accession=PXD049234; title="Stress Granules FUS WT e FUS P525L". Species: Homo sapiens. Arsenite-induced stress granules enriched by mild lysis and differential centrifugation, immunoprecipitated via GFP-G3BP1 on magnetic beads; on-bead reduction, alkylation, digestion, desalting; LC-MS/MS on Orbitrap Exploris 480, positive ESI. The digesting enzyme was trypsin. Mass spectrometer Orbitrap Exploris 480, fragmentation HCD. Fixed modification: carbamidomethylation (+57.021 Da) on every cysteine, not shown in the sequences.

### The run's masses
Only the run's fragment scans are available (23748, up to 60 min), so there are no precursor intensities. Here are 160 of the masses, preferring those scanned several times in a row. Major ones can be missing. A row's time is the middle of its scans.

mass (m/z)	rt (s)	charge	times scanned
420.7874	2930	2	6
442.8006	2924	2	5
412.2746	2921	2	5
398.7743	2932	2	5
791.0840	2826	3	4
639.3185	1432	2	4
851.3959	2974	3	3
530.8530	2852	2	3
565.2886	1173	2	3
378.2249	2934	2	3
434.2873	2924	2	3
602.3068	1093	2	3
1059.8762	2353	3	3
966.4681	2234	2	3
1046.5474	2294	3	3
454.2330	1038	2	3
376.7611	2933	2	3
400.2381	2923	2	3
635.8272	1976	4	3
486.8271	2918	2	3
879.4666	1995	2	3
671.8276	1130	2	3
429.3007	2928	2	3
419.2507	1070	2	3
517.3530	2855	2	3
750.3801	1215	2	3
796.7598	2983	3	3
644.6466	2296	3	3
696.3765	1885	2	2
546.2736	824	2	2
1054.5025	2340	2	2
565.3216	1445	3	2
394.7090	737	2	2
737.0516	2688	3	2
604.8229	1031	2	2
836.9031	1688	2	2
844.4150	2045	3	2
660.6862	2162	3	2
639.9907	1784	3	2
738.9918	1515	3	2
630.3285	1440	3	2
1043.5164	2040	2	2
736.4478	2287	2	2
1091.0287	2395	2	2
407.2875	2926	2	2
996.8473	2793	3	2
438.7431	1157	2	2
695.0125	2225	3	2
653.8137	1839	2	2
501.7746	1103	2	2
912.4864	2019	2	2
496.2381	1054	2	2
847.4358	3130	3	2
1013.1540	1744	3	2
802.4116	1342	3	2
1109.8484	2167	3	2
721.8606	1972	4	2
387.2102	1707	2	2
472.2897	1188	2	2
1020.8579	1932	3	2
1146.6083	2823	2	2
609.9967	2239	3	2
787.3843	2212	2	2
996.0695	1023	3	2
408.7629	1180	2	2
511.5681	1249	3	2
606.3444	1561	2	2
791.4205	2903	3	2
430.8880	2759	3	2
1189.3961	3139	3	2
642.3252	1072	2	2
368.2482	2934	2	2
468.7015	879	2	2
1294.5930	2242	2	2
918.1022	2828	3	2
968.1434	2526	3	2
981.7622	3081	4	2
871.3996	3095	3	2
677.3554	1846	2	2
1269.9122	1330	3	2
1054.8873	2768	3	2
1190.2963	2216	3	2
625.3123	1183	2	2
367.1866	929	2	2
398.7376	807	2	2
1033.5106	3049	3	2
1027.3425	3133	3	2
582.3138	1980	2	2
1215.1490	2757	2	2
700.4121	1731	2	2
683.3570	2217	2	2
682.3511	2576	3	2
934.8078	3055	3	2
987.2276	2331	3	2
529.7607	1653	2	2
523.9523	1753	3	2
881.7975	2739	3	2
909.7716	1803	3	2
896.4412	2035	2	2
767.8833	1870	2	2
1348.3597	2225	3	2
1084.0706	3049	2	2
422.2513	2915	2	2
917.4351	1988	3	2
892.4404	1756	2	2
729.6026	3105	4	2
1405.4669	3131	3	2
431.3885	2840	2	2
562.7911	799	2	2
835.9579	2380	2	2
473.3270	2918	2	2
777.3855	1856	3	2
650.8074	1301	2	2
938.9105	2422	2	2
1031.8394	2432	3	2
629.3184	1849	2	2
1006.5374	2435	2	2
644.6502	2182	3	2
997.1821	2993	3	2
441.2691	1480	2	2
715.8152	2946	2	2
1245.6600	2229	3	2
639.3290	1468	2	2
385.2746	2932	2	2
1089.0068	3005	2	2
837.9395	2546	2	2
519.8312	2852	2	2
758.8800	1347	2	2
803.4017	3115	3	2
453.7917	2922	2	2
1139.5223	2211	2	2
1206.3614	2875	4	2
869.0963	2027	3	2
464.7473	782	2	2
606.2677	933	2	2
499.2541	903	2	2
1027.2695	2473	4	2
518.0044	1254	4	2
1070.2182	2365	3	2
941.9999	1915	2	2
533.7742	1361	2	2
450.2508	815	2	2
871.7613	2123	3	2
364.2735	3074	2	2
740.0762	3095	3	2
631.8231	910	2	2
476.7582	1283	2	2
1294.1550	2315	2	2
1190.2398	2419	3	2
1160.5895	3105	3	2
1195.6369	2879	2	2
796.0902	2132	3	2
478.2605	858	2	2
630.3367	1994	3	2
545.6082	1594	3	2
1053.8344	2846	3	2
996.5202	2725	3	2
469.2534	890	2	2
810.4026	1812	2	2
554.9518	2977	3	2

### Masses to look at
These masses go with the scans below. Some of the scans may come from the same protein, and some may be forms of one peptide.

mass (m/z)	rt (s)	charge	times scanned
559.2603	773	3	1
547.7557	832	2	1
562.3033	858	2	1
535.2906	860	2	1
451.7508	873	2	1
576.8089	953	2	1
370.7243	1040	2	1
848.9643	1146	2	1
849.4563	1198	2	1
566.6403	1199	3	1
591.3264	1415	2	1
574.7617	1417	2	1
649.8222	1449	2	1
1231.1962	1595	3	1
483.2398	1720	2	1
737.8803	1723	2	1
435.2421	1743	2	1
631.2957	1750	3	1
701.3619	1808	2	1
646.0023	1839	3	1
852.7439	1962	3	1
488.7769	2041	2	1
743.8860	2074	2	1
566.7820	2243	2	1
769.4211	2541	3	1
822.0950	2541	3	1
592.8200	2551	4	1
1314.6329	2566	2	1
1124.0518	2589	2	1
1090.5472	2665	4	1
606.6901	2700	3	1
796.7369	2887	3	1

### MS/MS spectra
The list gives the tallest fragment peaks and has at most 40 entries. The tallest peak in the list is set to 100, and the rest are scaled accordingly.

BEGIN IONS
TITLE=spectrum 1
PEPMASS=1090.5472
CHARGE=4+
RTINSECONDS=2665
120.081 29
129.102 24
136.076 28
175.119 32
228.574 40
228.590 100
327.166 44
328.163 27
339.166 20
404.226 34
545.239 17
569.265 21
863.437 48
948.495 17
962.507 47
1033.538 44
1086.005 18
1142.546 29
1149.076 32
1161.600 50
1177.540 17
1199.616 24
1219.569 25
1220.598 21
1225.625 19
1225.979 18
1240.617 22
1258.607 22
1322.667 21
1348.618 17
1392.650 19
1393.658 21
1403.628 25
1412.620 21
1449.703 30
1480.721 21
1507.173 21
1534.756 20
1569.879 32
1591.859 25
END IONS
Assigned peaks:
175.119,y1 +R
404.226,y3 +TQ
863.437,y7
962.507,y8 +V
1033.538,y9 +A
1161.600,y10 +Q
328.163,b3 +QAQ
569.265,b6 +PGS
1240.617,b24++
339.166,int. PGSP
Plausible peptides:
  QAQPGSPPSPDTAQLALELHQELASCLQDLQAVCSIVTQR isolated at M+2 (60%)
Protein: Centrosomal protein of 85 kDa (CEP85, Q6P2H3), if the peptide is right

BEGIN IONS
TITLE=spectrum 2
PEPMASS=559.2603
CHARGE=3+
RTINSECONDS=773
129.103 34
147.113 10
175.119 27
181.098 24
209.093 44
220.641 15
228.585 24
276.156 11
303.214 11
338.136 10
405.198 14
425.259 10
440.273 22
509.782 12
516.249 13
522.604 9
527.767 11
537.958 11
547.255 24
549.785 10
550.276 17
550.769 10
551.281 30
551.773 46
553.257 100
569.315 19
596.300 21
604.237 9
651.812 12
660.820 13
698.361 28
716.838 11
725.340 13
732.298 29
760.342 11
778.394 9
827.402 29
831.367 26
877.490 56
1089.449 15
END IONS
Assigned peaks:
147.113,y1 +K
303.214,y2 +R
440.273,y3 +H
220.641,y3++
569.315,y4 +E
698.361,y5 +E
827.402,y6 +E
527.767,y8++ +QV
596.300,y9++ +H
660.820,y10++ +E
725.340,y11++ +E
516.249,y12+++ +P
129.103,y1-H2O
276.156,y4-H2O++
405.198,y6-H2O++
651.812,y10-H2O++
209.093,b2-H2O
338.136,b3-H2O
604.237,b5-H2O
732.298,b6-H2O
831.367,b7-H2O
1089.449,b9-H2O
553.257,prec-H2O+++
Plausible peptides:
  EPEEHQVEEEHRK (99%)
Protein: Golgi integral membrane protein 4 (GOLIM4, O00461)

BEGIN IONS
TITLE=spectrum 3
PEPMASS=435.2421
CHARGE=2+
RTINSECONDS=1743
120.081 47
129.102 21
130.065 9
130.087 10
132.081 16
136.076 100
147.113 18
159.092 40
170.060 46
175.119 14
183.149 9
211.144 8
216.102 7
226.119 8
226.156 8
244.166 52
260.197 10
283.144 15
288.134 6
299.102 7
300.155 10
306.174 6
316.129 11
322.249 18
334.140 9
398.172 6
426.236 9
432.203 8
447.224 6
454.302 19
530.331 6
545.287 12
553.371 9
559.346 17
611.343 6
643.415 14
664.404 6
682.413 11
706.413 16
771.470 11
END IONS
Assigned peaks:
147.113,y1 +K
260.197,y2 +L
559.346,y5 +DAL
706.413,y6 +F
129.102,y1-H2O
130.087,y1-NH3
283.144,a2
398.172,a3
426.236,prec-H2O++
300.155,int. DAL
334.140,int. FDA
447.224,int. FDAL
120.081,immonium F
136.076,immonium Y
Plausible peptides:
  YFDALLK (99%)
Protein: Ras GTPase-activating-like protein IQGAP3 (IQGAP3, Q86VI3)

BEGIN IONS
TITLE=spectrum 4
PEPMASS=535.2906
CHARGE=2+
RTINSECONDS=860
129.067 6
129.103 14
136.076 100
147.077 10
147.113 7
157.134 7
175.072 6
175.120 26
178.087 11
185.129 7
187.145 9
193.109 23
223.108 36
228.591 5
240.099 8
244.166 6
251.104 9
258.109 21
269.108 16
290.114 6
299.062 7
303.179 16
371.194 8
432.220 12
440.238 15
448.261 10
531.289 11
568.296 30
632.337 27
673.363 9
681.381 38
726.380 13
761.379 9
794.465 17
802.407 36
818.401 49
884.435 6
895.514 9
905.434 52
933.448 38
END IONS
Assigned peaks:
175.120,y1 +R
303.179,y2 +Q
440.238,y3 +H
568.296,y4 +Q
681.381,y5 +I
794.465,y6 +L
895.514,y7 +T
448.261,y7++
175.072,b2 +SS
258.109,b3-H2O
371.194,b4-H2O
147.077,a2
Plausible peptides:
  SSTLIQHQR (90%)
  SSTLLQHQR (10%)
These differ only by I and L, which have the same mass.
Protein: Zinc finger protein 768 (ZNF768, Q9H5H4) (or a close relative)

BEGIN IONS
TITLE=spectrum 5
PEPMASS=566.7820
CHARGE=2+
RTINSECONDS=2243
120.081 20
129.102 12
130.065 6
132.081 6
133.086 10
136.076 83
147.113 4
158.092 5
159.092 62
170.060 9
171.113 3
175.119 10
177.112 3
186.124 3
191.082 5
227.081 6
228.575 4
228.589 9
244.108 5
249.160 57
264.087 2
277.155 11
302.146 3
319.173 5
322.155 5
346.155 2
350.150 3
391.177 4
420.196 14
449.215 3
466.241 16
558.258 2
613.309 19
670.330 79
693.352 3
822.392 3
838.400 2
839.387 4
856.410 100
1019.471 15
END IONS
Assigned peaks:
175.119,y1 +R
319.173,y3 +SG
466.241,y4 +F
613.309,y5 +F
670.330,y6 +G
856.410,y7 +W
1019.471,y8 +Y
277.155,b2 +LY
158.092,y1-NH3
302.146,y3-NH3
449.215,y4-NH3
838.400,y7-H2O
839.387,y7-NH3
420.196,y7-NH3++
249.160,a2
244.108,int. WG
322.155,int. YW-CO
350.150,int. YW
391.177,int. WGF
120.081,immonium F
136.076,immonium Y
159.092,immonium W
Plausible peptides:
  LYWGFFSGR (99%)
Protein: Beta-1,3-galactosyltransferase 6 (B3GALT6, Q96L58)

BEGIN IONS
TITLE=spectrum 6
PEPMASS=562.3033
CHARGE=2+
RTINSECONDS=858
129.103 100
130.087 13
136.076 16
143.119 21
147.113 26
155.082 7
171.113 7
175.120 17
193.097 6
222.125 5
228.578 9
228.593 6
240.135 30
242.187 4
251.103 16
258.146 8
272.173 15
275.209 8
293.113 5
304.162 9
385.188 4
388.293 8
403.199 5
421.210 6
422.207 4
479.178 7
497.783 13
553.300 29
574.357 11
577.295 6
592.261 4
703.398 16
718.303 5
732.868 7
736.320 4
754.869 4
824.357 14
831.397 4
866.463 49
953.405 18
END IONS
Assigned peaks:
147.113,y1 +K
275.209,y2 +K
388.293,y3 +L
574.357,y5 +AD
703.398,y6 +E
866.463,y7 +Y
497.783,y8++ +K
258.146,b2 +EK
421.210,b3 +Y
736.320,b6 +EAD
129.103,y1-H2O
130.087,y1-NH3
240.135,b2-H2O
403.199,b3-H2O
718.303,b6-H2O
831.397,b7-H2O
553.300,prec-H2O++
242.187,int. LK
293.113,int. YE
479.178,int. YEAD
136.076,immonium Y
Plausible peptides:
  EKYEADLKK (99%)
Protein: CCR4-NOT transcription complex subunit 3 (CNOT3, O75175)

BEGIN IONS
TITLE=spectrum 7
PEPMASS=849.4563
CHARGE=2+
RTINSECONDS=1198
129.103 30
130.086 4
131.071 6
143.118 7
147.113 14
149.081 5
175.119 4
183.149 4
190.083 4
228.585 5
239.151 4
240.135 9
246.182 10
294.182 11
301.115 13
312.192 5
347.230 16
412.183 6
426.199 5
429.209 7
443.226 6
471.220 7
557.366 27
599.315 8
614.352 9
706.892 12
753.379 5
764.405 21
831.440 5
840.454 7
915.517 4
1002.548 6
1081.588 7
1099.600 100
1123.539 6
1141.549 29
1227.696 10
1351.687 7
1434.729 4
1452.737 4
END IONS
Assigned peaks:
147.113,y1 +K
246.182,y2 +V
347.230,y3 +T
557.366,y5 +PI
915.517,y9
1002.548,y10 +S
1099.600,y11 +P
1227.696,y12 +K
614.352,y12++
706.892,y14++ +GQ
764.405,y15++ +N[+0.9840]
471.220,b5
599.315,b6 +K
1141.549,b12
1351.687,b14 +PI
1452.737,b15 +T
129.103,y1-H2O
130.086,y1-NH3
1081.588,y11-H2O
1123.539,b12-H2O
1434.729,b15-H2O
143.118,a2
443.226,a5
840.454,prec-H2O++
294.182,int. PIT-H2O
301.115,int. N[+0.9840]GQ
312.192,int. PIT
429.209,int. N[+0.9840]GQK
Plausible peptides:
  GLN[+0.9840]GQKPSGATEPITVK (99%)
Protein: ELAV-like protein 4 (ELAVL4, P26378)

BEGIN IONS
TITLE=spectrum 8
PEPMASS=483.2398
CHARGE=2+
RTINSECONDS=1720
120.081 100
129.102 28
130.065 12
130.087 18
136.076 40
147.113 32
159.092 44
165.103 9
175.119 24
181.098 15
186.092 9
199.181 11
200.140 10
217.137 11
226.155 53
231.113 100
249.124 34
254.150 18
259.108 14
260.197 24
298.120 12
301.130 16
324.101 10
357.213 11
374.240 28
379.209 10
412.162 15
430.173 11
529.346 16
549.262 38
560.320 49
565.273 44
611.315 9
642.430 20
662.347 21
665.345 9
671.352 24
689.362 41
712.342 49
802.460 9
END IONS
Assigned peaks:
147.113,y1 +K
260.197,y2 +L
374.240,y3 +N
560.320,y4 +W
689.362,y5 +E
129.102,y1-H2O
130.087,y1-NH3
357.213,y3-NH3
671.352,y5-H2O
259.108,b2-H2O
249.124,a2
301.130,int. WN
412.162,int. EWN-H2O
430.173,int. EWN
120.081,immonium F
159.092,immonium W
Plausible peptides:
  EFEWNLK (99%)
Protein: YTH domain-containing family protein 1 (YTHDF1, Q9BYJ9)

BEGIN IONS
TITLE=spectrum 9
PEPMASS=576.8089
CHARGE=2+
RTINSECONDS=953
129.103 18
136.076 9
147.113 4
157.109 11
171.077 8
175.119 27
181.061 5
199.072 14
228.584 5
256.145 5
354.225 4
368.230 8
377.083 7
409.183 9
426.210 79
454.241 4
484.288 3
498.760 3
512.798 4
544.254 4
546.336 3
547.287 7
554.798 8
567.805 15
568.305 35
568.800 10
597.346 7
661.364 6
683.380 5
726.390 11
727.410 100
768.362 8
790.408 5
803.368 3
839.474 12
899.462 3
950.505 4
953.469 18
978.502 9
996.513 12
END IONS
Assigned peaks:
175.119,y1 +R
727.410,y7
899.462,y9 +GD
996.513,y10 +P
498.760,y10++
426.210,b4
768.362,b8
978.502,b10 +PL
157.109,y1-H2O
368.230,y3-NH3
409.183,b4-NH3
950.505,a10
567.805,prec-H2O++
Plausible peptides:
  RPGDPGSTPLR (99%)
Protein: Nck-associated protein 5-like (NCKAP5L, Q9HCH0)

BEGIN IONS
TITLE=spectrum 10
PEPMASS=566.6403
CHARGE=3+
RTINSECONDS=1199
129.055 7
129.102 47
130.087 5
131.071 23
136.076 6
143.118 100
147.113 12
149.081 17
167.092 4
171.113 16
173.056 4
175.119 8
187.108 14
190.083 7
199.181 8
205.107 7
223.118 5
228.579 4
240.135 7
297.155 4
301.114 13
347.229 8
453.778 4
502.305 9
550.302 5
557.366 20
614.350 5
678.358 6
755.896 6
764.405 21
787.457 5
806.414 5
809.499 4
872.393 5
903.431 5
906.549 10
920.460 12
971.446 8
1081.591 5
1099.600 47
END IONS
Same neutral mass as scan 7, at another charge and at about the same time. Recurring here: scan 7's y1, y3, y5, y11, y12++ and y15++.
Assigned peaks:
147.113,y1 +K
347.229,y3 +TV
557.366,y5 +PI
787.457,y7 +TE
1099.600,y11
550.302,y11++
614.350,y12++ +K
764.405,y15++ +N[+0.9840]GQ
171.113,b2 +GL
129.102,y1-H2O
130.087,y1-NH3
1081.591,y11-H2O
755.896,y15-NH3++
678.358,b7-H2O
143.118,a2
173.056,int. N[+0.9840]G
301.114,int. N[+0.9840]GQ
Plausible peptides:
  GLN[+0.9840]GQKPSGATEPITVK (90%)
Protein: ELAV-like protein 4 (ELAVL4, P26378)

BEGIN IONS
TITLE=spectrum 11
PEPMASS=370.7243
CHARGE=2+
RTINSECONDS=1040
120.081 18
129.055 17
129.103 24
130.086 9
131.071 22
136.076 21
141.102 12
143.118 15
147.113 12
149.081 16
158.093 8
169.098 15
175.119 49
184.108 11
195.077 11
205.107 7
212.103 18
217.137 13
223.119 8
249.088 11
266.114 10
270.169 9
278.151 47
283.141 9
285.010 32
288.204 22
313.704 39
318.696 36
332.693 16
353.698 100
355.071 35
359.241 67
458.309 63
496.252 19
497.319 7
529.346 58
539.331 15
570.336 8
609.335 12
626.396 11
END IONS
Assigned peaks:
175.119,y1 +R
288.204,y2 +L
359.241,y3 +A
458.309,y4 +V
529.346,y5 +A
626.396,y6 +P
313.704,y6++
212.103,b2 +NP
283.141,b3 +A
158.093,y1-NH3
195.077,b2-NH3
266.114,b3-NH3
184.108,a2
141.102,int. PA-CO
169.098,int. PA
Plausible peptides:
  NPAVALR (99%)
Protein: Ras GTPase-activating-like protein IQGAP3 (IQGAP3, Q86VI3)

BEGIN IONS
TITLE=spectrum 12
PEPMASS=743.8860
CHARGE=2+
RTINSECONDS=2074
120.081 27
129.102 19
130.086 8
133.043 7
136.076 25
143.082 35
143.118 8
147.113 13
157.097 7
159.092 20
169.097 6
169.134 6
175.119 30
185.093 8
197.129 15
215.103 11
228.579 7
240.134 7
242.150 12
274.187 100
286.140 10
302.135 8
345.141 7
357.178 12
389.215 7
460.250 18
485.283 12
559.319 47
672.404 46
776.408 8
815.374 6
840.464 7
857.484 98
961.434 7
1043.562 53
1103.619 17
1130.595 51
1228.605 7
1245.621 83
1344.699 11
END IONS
Assigned peaks:
175.119,y1 +R
274.187,y2 +V
389.215,y3 +D
460.250,y4 +A
559.319,y5 +V
672.404,y6 +I
857.484,y8 +NA
1043.562,y9 +W
1130.595,y10 +S
1245.621,y11 +D
1344.699,y12 +V
143.082,b2 +AA
242.150,b3 +V
357.178,b4 +D
815.374,b8
840.464,y8-NH3
1228.605,y11-NH3
215.103,int. VD
286.140,int. AVD
302.135,int. VDS
159.092,immonium W
Plausible peptides:
  AAVDSWNAIVADVR (99%)
Protein: E3 ubiquitin-protein ligase DZIP3 (DZIP3, Q86Y13)

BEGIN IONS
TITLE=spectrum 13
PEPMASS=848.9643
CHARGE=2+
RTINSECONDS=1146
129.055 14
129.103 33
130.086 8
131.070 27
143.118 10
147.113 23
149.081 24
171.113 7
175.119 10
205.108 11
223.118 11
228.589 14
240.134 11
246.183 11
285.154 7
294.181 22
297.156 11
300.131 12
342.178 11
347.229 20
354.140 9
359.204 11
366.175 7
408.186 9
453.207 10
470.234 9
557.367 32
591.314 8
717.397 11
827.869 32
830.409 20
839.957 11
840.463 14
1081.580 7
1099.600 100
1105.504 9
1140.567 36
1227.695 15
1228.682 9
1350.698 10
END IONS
Relative to scan 7, this peptide measures about 0.98 Da lighter. Shared peaks include scan 7's y1, y2, y3, y5, y11 and y12. Shifted by that mass: that scan's b5 to 470.234, b12 to 1140.567, b14 to 1350.698.
Assigned peaks:
147.113,y1 +K
246.183,y2 +V
347.229,y3 +T
557.367,y5 +PI
1099.600,y11
1227.695,y12 +K
171.113,b2 +GL
285.154,b3 +N
342.178,b4 +G
470.234,b5 +Q
1140.567,b12
1350.698,b14 +PI
129.103,y1-H2O
130.086,y1-NH3
1081.580,y11-H2O
453.207,b5-NH3
143.118,a2
839.957,prec-H2O++
300.131,int. NGQ
840.463,prec-H2O++ M+1
Plausible peptides:
  GLNGQKPSGATEPITVK (99%)
Protein: ELAV-like protein 4 (ELAVL4, P26378)

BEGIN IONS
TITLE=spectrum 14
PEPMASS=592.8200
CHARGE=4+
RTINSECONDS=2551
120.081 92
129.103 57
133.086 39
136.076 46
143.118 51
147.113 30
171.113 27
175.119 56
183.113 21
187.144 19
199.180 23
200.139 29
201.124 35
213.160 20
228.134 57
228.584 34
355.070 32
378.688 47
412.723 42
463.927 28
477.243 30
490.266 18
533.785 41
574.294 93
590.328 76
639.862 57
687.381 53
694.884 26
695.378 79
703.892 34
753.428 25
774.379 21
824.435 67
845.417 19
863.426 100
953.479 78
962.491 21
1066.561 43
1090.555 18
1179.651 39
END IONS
Assigned peaks:
175.119,y1 +R
574.294,y5
687.381,y6 +I
824.435,y7 +H
412.723,y7++
953.479,y8 +E
477.243,y8++
1066.561,y9 +I
533.785,y9++
1179.651,y10 +L
590.328,y10++
639.862,y11++ +V
703.892,y12++ +Q
753.428,y13++ +V
490.266,b4
863.426,b8
962.491,b9 +V
1090.555,b10 +Q
694.884,y12-H2O++
695.378,y12-NH3++
774.379,b7-H2O
845.417,b8-H2O
143.118,int. AV-CO
171.113,int. AV
200.139,int. VQ-CO
213.160,int. VL
228.134,int. VQ
120.081,immonium F
Plausible peptides:
  KFDVNTSAVQVLIEHIGNLDR (99%)
Protein: Clathrin heavy chain 1 (CLTC, Q00610)

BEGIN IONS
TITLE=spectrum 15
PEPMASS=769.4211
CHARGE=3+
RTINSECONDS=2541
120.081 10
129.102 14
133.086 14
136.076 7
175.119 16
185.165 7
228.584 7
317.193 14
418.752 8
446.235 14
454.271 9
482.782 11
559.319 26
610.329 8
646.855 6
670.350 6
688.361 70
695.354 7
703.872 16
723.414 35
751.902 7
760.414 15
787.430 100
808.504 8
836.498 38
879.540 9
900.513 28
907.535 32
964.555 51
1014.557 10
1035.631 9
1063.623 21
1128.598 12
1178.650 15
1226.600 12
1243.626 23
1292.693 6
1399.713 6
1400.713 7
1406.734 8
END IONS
Assigned peaks:
175.119,y1 +R
317.193,y3 +AA
446.235,y4 +E
559.319,y5 +L
688.361,y6 +E
787.430,y7 +V
900.513,y8 +L
1014.557,y9 +N
1128.598,y10 +N
1243.626,y11 +D
1399.713,y13 +GV
610.329,b6
723.414,b7 +L
836.498,b8 +L
418.752,b8++
907.535,b9 +A
454.271,b9++
964.555,b10 +G
482.782,b10++
1063.623,b11 +V
1178.650,b12 +D
1292.693,b13 +N
646.855,b13++
1406.734,b14 +N
703.872,b14++
760.414,b15++ +L
670.350,y6-H2O
1226.600,y11-NH3
695.354,b14-NH3++
751.902,b15-NH3++
808.504,a8
879.540,a9
1035.631,a11
1400.713,y13 M+1
Plausible peptides:
  RPGLEGLLAGVDNNLVELEAAR (99%)
Protein: E3 ubiquitin-protein ligase TRIM56 (TRIM56, Q9BRZ2)

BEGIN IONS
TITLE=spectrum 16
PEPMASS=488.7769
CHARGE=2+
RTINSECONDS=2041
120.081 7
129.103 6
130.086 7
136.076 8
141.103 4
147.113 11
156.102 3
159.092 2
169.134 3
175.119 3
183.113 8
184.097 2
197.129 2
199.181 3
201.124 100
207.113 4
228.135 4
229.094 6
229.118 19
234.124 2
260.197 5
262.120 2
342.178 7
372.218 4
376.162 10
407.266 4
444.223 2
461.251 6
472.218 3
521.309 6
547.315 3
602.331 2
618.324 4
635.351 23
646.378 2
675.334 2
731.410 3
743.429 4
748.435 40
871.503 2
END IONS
Assigned peaks:
147.113,y1 +K
260.197,y2 +I
407.266,y3 +F
521.309,y4 +N
635.351,y5 +N
748.435,y6 +L
229.118,b2 +DL
129.103,y1-H2O
130.086,y1-NH3
618.324,y5-NH3
731.410,y6-NH3
201.124,a2
228.135,int. LN
229.094,int. NN
234.124,int. NF-CO
262.120,int. NF
342.178,int. LNN
376.162,int. NNF
120.081,immonium F
Plausible peptides:
  DLLNNFIK (99%)
Protein: E3 ubiquitin-protein ligase DZIP3 (DZIP3, Q86Y13)

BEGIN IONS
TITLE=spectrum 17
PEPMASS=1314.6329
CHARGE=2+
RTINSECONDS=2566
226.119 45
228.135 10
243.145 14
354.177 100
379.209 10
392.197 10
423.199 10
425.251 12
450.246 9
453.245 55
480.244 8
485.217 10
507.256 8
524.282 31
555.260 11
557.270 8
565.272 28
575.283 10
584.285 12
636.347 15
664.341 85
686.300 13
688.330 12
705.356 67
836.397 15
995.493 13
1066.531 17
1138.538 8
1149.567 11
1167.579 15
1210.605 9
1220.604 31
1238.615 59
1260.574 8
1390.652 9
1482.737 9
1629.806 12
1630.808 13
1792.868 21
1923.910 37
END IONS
Assigned peaks:
480.244,y4
705.356,y6 +PQ
836.397,y7 +M
1390.652,y11
379.209,b3 +IQH
450.246,b4 +A
565.272,b5 +D
664.341,b6 +V
995.493,b9 +PSF
1066.531,b10 +A
1167.579,b11 +T
1238.615,b12 +A
1482.737,b14 +PF
1629.806,b15 +F
1792.868,b16 +Y
1923.910,b17 +M
688.330,y6-NH3
1149.567,b11-H2O
575.283,b11-H2O++
1220.604,b12-H2O
636.347,a6
226.119,int. PQ
228.135,int. QV
354.177,int. PQQ
392.197,int. PFF
423.199,int. HADV
453.245,int. PQQV
485.217,int. MPQQ
524.282,int. PQQVA
555.260,int. PFFY
686.300,int. PFFYM
1630.808,b15 M+1
Plausible peptides:
  IQHADVPSFATAPFFYMPQQVAY (99%)
Protein: Tubulin--tyrosine ligase-like protein 12 (TTLL12, Q14166)

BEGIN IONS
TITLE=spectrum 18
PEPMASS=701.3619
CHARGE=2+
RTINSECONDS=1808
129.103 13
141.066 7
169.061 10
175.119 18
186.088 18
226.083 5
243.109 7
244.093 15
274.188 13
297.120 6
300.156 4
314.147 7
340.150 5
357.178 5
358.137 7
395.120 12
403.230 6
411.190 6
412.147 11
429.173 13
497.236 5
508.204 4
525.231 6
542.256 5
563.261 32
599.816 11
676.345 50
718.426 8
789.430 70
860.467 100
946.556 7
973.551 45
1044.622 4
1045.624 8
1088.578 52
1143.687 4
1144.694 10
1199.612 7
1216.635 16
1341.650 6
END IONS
Assigned peaks:
175.119,y1 +R
274.188,y2 +V
403.230,y3 +E
563.261,y4 +C
676.345,y5 +L
789.430,y6 +L
860.467,y7 +A
973.551,y8 +L
1088.578,y9 +D
1216.635,y10 +Q
186.088,b2 +AN
314.147,b3 +Q
429.173,b4 +D
542.256,b5 +L
1199.612,y10-NH3
599.816,y10-H2O++
169.061,b2-NH3
297.120,b3-NH3
412.147,b4-NH3
525.231,b5-NH3
243.109,int. NQ
244.093,int. QD
300.156,int. DLA
357.178,int. QDL
358.137,int. NQD
Plausible peptides:
  ANQDLALLCEVR (99%)
Protein: Coiled-coil domain-containing protein 77 (CCDC77, Q9BR77)

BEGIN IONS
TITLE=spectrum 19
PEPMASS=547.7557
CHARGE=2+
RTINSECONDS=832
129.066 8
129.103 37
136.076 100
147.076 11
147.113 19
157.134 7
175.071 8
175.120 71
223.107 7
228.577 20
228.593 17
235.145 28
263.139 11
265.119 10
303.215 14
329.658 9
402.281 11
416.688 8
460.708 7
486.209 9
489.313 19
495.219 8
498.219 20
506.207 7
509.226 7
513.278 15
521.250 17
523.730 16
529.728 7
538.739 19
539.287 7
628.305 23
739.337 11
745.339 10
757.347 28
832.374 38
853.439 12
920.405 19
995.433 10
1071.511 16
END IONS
Assigned peaks:
175.120,y1 +R
521.250,y5
329.658,y6++ +H
745.339,y7 +S
832.374,y8 +S
416.688,y8++
995.433,y9 +Y
498.219,y9++
263.139,b2 +VY
920.405,b9
460.708,b9++
235.145,a2
129.066,int. GA
147.076,int. SS-CO
175.071,int. SS
136.076,immonium Y
Plausible peptides:
  VYSSHSMGAR (99%)
Protein: Nck-associated protein 5-like (NCKAP5L, Q9HCH0)

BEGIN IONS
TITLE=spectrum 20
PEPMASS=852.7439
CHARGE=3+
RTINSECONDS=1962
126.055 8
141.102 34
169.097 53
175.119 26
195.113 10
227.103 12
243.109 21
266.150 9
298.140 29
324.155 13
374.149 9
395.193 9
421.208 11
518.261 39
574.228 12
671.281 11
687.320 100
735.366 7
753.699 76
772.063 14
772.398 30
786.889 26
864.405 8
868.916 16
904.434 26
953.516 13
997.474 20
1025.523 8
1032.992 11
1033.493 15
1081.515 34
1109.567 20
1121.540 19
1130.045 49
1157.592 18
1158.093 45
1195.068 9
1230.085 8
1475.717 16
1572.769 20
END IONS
Assigned peaks:
175.119,y1 +R
687.320,y5
868.916,y16++
904.434,y17++ +A
997.474,y18++ +W
1032.992,y19++ +A
1081.515,y20++ +P
1130.045,y21++ +P
753.699,y21+++
1230.085,y23++ +AE
169.097,b2 +PA
298.140,b3 +E
395.193,b4 +P
735.366,b16++
1121.540,y21-NH3++
141.102,a2
195.113,int. PP
227.103,int. EP
266.150,int. PPA
324.155,int. EPP
1033.493,y19++ M+1
Plausible peptides:
  PAEPPAWAGGARPGPGVWDPNWDR (90%)
Protein: Serine/threonine-protein phosphatase PGAM5, mitochondrial (PGAM5, Q96HS1)

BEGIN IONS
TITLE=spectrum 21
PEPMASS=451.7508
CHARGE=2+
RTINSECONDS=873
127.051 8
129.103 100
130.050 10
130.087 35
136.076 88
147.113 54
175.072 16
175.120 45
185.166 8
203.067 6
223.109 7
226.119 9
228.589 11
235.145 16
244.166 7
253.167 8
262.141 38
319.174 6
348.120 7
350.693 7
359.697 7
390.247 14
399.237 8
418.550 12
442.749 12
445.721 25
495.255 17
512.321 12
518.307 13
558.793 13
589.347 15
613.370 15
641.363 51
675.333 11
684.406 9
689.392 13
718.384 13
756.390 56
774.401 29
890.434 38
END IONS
Assigned peaks:
147.113,y1 +K
262.141,y2 +D
399.237,b3 +IRE
512.321,b4 +L
641.363,b5 +E
756.390,b6 +D
129.103,y1-H2O
130.087,y1-NH3
253.167,b2-NH3
613.370,a5
442.749,prec-H2O++
Plausible peptides:
  IRELEDK (95%)
Protein: Coiled-coil domain-containing protein 77 (CCDC77, Q9BR77) (or a close relative)

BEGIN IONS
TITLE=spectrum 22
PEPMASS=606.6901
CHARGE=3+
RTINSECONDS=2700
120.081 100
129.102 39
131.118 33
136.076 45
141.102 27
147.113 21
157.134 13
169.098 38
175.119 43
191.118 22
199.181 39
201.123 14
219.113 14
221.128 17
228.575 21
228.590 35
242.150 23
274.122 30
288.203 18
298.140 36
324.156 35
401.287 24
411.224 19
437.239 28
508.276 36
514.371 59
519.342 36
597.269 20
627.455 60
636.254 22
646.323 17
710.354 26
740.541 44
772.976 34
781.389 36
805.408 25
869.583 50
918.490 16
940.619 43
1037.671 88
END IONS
Assigned peaks:
175.119,y1 +R
288.203,y2 +L
401.287,y3 +L
514.371,y4 +L
627.455,y5 +L
740.541,y6 +L
869.583,y7 +E
940.619,y8 +A
1037.671,y9 +P
519.342,y9++
772.976,y14++
274.122,b2 +LC
597.269,b5 +PPE
710.354,b6 +L
781.389,b7 +A
141.102,int. AP-CO
169.098,int. AP
298.140,int. PAE
324.156,int. PPE
411.224,int. PELA
437.239,int. PPEL
508.276,int. PPELA
Plausible peptides:
  LCPPELAPAELLLLLR (99%)
Protein: BLOC-2 complex member HPS6 (HPS6, Q86YV9)

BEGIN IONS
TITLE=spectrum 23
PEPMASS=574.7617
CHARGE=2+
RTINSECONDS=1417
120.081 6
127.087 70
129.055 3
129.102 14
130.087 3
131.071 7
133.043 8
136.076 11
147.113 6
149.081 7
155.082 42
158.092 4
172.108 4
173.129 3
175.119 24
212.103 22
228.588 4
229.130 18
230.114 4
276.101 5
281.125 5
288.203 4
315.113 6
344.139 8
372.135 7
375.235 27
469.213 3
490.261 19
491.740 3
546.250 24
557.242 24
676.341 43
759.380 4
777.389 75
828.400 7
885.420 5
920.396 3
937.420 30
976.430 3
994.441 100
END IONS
Assigned peaks:
175.119,y1 +R
288.203,y2 +L
375.235,y3 +S
490.261,y4 +D
676.341,y5 +W
777.389,y6 +T
937.420,y7 +C
469.213,y7++
994.441,y8 +G
546.250,y9++ +P
155.082,b2 +GP
212.103,b3 +G
372.135,b4 +C
158.092,y1-NH3
759.380,y6-H2O
920.396,y7-NH3
976.430,y8-H2O
127.087,a2
344.139,a4
315.113,int. PGC
133.043,immonium C(cam)
Plausible peptides:
  GPGCTWDSLR (99%)
Protein: RISC-loading complex subunit TARBP2 (TARBP2, Q15633)

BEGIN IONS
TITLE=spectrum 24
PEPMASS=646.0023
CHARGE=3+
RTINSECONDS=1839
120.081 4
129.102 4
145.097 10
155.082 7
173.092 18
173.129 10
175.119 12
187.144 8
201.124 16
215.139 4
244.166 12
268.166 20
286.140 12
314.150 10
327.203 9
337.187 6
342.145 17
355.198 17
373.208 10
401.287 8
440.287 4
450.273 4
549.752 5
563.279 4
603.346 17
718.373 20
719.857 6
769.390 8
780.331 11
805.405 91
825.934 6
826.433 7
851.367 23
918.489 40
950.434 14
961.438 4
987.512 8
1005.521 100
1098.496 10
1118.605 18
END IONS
Assigned peaks:
244.166,y2 +PK
961.438,y8
1098.496,y9 +H
549.752,y9++
719.857,y12++ +NII
769.390,y13++ +V
825.934,y14++ +I
286.140,b3 +DGI
129.102,y1-H2O
826.433,y14++ M+1
Plausible peptides:
  DGIIVNIIHNTSDYHPK (90%)
Protein: TBC1 domain family member 31 (TBC1D31, Q96DN5)
Probably mixed in: ATISLSDSDLLR (2+), giving b2 173.092, y1 175.119, b4 373.208, y3 401.287, y5 603.346, y6 718.373, y7 805.405, y8 918.489, y9 1005.521, y10 1118.605

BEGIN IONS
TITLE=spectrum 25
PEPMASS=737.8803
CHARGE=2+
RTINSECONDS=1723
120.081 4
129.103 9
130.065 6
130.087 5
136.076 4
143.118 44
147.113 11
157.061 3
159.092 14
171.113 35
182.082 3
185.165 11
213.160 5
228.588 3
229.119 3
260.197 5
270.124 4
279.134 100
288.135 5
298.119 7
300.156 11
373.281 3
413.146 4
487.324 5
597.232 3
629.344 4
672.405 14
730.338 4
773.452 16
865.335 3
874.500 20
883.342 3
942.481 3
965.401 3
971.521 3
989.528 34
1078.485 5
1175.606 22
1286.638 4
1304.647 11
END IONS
Assigned peaks:
147.113,y1 +K
260.197,y2 +I
373.281,y3 +L
487.324,y4 +N
672.405,y6 +GQ
773.452,y7 +T
874.500,y8 +T
989.528,y9 +D
1175.606,y10 +W
1304.647,y11 +E
171.113,b2 +AV
300.156,b3 +E
129.103,y1-H2O
130.087,y1-NH3
971.521,y9-H2O
1286.638,y11-H2O
143.118,a2
229.119,int. VE
159.092,immonium W
Plausible peptides:
  AVEWDTTGQNLIK (99%)
Protein: TBC1 domain family member 31 (TBC1D31, Q96DN5)

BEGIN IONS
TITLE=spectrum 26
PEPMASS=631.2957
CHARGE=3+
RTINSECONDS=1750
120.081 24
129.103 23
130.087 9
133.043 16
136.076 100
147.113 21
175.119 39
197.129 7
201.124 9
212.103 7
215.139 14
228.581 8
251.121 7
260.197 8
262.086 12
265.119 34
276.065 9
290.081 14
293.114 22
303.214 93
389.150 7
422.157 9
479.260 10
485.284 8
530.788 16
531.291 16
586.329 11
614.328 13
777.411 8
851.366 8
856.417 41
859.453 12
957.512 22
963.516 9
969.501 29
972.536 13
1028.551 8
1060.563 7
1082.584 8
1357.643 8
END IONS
Assigned peaks:
147.113,y1 +K
260.197,y2 +I
856.417,y7
969.501,y8 +I
1082.584,y9 +L
1357.643,y11 +DC
293.114,b2 +YE
422.157,b3 +E
129.103,y1-H2O
130.087,y1-NH3
265.119,a2
389.150,int. IDC
133.043,immonium C(cam)
136.076,immonium Y
Plausible peptides:
  YEEIDCLINDEHTIK (99%)
Protein: D-glucuronyl C5-epimerase (GLCE, O94923)

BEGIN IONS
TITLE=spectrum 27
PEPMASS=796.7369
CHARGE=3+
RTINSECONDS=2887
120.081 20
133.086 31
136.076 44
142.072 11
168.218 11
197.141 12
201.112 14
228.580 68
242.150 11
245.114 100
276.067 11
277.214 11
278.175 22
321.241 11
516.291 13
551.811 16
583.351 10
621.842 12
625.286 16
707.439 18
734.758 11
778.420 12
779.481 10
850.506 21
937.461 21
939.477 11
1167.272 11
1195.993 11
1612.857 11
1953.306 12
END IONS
Assigned peaks: -
Plausible peptides: unidentified

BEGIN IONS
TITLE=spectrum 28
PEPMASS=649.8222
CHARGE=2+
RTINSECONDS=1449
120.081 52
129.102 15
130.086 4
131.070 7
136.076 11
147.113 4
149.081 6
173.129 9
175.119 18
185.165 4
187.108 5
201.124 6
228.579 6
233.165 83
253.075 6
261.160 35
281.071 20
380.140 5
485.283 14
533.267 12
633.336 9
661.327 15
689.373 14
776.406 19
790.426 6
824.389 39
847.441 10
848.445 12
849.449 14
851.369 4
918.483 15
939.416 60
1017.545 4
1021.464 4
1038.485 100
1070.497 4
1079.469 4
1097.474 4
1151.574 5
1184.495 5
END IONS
Assigned peaks:
175.119,y1 +R
533.267,y4 +TQE
661.327,y5 +Q
824.389,y6 +Y
939.416,y7 +D
1038.485,y8 +V
1151.574,y9 +I
261.160,b2 +FI
1021.464,y8-NH3
233.165,a2
120.081,immonium F
136.076,immonium Y
Plausible peptides:
  FIVDYQTQER (99%)
Protein: TBC1 domain family member 31 (TBC1D31, Q96DN5)

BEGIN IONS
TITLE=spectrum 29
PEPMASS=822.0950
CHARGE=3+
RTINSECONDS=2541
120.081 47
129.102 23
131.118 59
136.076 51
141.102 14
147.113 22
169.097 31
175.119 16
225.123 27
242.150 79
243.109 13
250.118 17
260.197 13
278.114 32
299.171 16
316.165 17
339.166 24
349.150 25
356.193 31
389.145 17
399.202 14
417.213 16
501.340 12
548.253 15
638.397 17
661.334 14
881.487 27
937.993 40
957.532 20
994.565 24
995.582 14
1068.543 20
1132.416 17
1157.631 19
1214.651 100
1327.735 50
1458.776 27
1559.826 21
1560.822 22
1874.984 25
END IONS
Assigned peaks:
147.113,y1 +K
260.197,y2 +L
501.340,y4 +LQ
638.397,y5 +H
881.487,y7 +NE
994.565,y8 +L
1157.631,y9 +Y
1214.651,y10 +G
1327.735,y11 +L
1458.776,y12 +M
1559.826,y13 +T
1874.984,y16 +PAF
937.993,y16++
242.150,b2 +IQ
356.193,b3 +N
129.102,y1-H2O
225.123,b2-NH3
339.166,b3-NH3
141.102,int. AP-CO
169.097,int. AP
243.109,int. QN
250.118,int. NY-CO
278.114,int. NY
316.165,int. PAF
349.150,int. NYA
417.213,int. PAFT
548.253,int. PAFTM
661.334,int. PAFTML
120.081,immonium F
136.076,immonium Y
1560.822,y13 M+1
Plausible peptides:
  IQNYAPAFTMLGYLNEHLQLK (99%)
Protein: Superkiller complex protein 3 (SKIC3, Q6PGP7)

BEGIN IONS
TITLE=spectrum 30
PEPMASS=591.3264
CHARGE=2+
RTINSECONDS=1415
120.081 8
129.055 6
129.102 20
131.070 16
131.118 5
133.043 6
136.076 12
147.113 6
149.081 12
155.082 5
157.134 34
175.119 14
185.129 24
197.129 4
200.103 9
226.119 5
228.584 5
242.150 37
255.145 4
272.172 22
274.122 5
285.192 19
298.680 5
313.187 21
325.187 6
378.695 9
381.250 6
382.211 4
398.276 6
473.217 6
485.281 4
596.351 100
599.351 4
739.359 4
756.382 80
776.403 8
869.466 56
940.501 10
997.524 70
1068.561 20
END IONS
Assigned peaks:
175.119,y1 +R
272.172,y2 +P
596.351,y5 +PQV
298.680,y5++
756.382,y6 +C
378.695,y6++
869.466,y7 +L
940.501,y8 +A
997.524,y9 +G
1068.561,y10 +A
185.129,b2 +LA
242.150,b3 +G
313.187,b4 +A
255.145,y2-NH3
739.359,y6-NH3
157.134,a2
285.192,a4
197.129,int. VP
200.103,int. AGA
226.119,int. PQ
274.122,int. LC
325.187,int. PQV
133.043,immonium C(cam)
Plausible peptides:
  LAGALCPQVPR (99%)
Protein: Nck-associated protein 5-like (NCKAP5L, Q9HCH0)

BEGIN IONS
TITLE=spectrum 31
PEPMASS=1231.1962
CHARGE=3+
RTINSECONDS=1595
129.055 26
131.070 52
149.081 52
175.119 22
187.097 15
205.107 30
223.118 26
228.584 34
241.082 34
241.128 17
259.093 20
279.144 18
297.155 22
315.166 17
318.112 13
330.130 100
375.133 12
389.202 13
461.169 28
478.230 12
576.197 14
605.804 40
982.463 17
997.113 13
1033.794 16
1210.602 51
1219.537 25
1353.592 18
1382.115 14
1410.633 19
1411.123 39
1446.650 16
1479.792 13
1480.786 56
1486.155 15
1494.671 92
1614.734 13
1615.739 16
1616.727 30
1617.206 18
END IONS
Assigned peaks:
175.119,y1 +R
1210.602,y10
605.804,y10++
1614.734,y14
1219.537,y22++
1353.592,y25++ +PGN
1382.115,y26++ +G
1410.633,y27++ +G
1494.671,y29++ +PA
259.093,b2 +[+42.0106]-SE
330.130,b3 +A
461.169,b4 +M
576.197,b5 +D
1486.155,y29-NH3++
241.082,b2-H2O
297.155,int. QPA
318.112,int. AMD
375.133,int. MDQ
1411.123,y27++ M+1
1615.739,y14 M+1
Plausible peptides:
  [+42.0106]-SEAMDQPAGGPGNPRPGEGDDGSMEPGTCQELLHR (90%)
Protein: Nck-associated protein 5-like (NCKAP5L, Q9HCH0)

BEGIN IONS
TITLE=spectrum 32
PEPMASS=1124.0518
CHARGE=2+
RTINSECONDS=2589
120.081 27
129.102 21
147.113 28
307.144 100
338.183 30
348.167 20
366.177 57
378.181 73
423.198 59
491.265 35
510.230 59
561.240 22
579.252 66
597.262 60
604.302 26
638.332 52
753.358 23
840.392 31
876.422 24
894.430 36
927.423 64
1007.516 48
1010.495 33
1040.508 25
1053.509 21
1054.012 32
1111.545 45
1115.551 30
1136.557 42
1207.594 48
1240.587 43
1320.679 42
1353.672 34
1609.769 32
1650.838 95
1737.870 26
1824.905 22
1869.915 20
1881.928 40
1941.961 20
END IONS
Assigned peaks:
147.113,y1 +K
307.144,y2 +C
378.181,y3 +A
491.265,y4 +L
638.332,y5 +F
753.358,y6 +D
840.392,y7 +S
927.423,y8 +S
1040.508,y9 +L
1111.545,y10 +A
1240.587,y11 +E
1353.672,y12 +L
1650.838,y15 +PSL
1737.870,y16 +S
1824.905,y17 +S
1881.928,y18 +G
1053.509,y20++ +SH
366.177,b3 +[+42.0106]-VSH
423.198,b4 +G
510.230,b5 +S
597.262,b6 +S
894.430,b9 +PSL
1007.516,b10 +L
1136.557,b11 +E
1207.594,b12 +A
604.302,b12++
1320.679,b13 +L
1609.769,b16 +SSD
1869.915,b18 +FL
129.102,y1-H2O
348.167,b3-H2O
579.252,b6-H2O
876.422,b9-H2O
338.183,a3
120.081,immonium F
1054.012,y20++ M+1
Plausible peptides:
  [+42.0106]-VSHGSSPSLLEALSSDFLACK (99%)
Protein: E3 ubiquitin-protein ligase TRIM56 (TRIM56, Q9BRZ2)

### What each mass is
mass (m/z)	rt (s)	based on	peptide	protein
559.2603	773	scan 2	EPEEHQVEEEHRK	GOLIM4
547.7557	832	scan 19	VYSSHSMGAR	NCKAP5L
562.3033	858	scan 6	EKYEADLKK	CNOT3
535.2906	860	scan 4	SSTLIQHQR	ZNF768 (or a close relative)
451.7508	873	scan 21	IRELEDK	CCDC77 (or a close relative)
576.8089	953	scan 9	RPGDPGSTPLR	NCKAP5L
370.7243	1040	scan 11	NPAVALR	IQGAP3
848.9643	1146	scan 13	GLNGQKPSGATEPITVK	ELAVL4
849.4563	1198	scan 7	GLN[+0.9840]GQKPSGATEPITVK	ELAVL4
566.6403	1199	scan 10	GLN[+0.9840]GQKPSGATEPITVK	ELAVL4
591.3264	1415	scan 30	LAGALCPQVPR	NCKAP5L
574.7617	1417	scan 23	GPGCTWDSLR	TARBP2
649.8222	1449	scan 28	FIVDYQTQER	TBC1D31
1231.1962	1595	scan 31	[+42.0106]-SEAMDQPAGGPGNPRPGEGDDGSMEPGTCQELLHR	NCKAP5L
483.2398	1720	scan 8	EFEWNLK	YTHDF1
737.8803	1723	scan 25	AVEWDTTGQNLIK	TBC1D31
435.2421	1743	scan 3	YFDALLK	IQGAP3
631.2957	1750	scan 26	YEEIDCLINDEHTIK	GLCE
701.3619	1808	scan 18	ANQDLALLCEVR	CCDC77
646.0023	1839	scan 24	DGIIVNIIHNTSDYHPK	TBC1D31
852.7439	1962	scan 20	PAEPPAWAGGARPGPGVWDPNWDR	PGAM5
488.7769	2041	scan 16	DLLNNFIK	DZIP3
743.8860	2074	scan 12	AAVDSWNAIVADVR	DZIP3
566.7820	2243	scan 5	LYWGFFSGR	B3GALT6
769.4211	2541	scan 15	RPGLEGLLAGVDNNLVELEAAR	TRIM56
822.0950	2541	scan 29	IQNYAPAFTMLGYLNEHLQLK	SKIC3
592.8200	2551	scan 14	KFDVNTSAVQVLIEHIGNLDR	CLTC
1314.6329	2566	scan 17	IQHADVPSFATAPFFYMPQQVAY	TTLL12
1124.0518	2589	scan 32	[+42.0106]-VSHGSSPSLLEALSSDFLACK	TRIM56
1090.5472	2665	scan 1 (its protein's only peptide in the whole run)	QAQPGSPPSPDTAQLALELHQELASCLQDLQAVCSIVTQR isolated at M+2 (uncertain)	CEP85, if the peptide is right (rests on one peptide)
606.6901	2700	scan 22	LCPPELAPAELLLLLR	HPS6
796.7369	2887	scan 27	unlabelled	-

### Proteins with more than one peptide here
- Scans 3 and 11: 2 peptides of Ras GTPase-activating-like protein IQGAP3 (IQGAP3, Q86VI3). These scans cover residues 484-490 and 634-640 of its 1631 residues.
- Scans 9, 19, 30 and 31: 4 peptides of Nck-associated protein 5-like (NCKAP5L, Q9HCH0). These scans cover residues 2-36, 652-662, 751-760 and 782-792 of its 1334 residues.
- Scans 12 and 16: 2 peptides of E3 ubiquitin-protein ligase DZIP3 (DZIP3, Q86Y13). These scans cover residues 233-240 and 907-920 of its 1208 residues.
- Scans 15 and 32: 2 peptides of E3 ubiquitin-protein ligase TRIM56 (TRIM56, Q9BRZ2). These scans cover residues 2-22 and 213-234 of its 755 residues.
- Scans 18 and 21: 2 peptides of Coiled-coil domain-containing protein 77 (CCDC77, Q9BR77). These scans cover residues 137-143 and 447-458 of its 488 residues. 1 of the peptides could also come from a close relative.
- Scans 24, 25 and 28: 3 peptides of TBC1 domain family member 31 (TBC1D31, Q96DN5). These scans cover residues 25-41, 683-692 and 1029-1041 of its 1066 residues.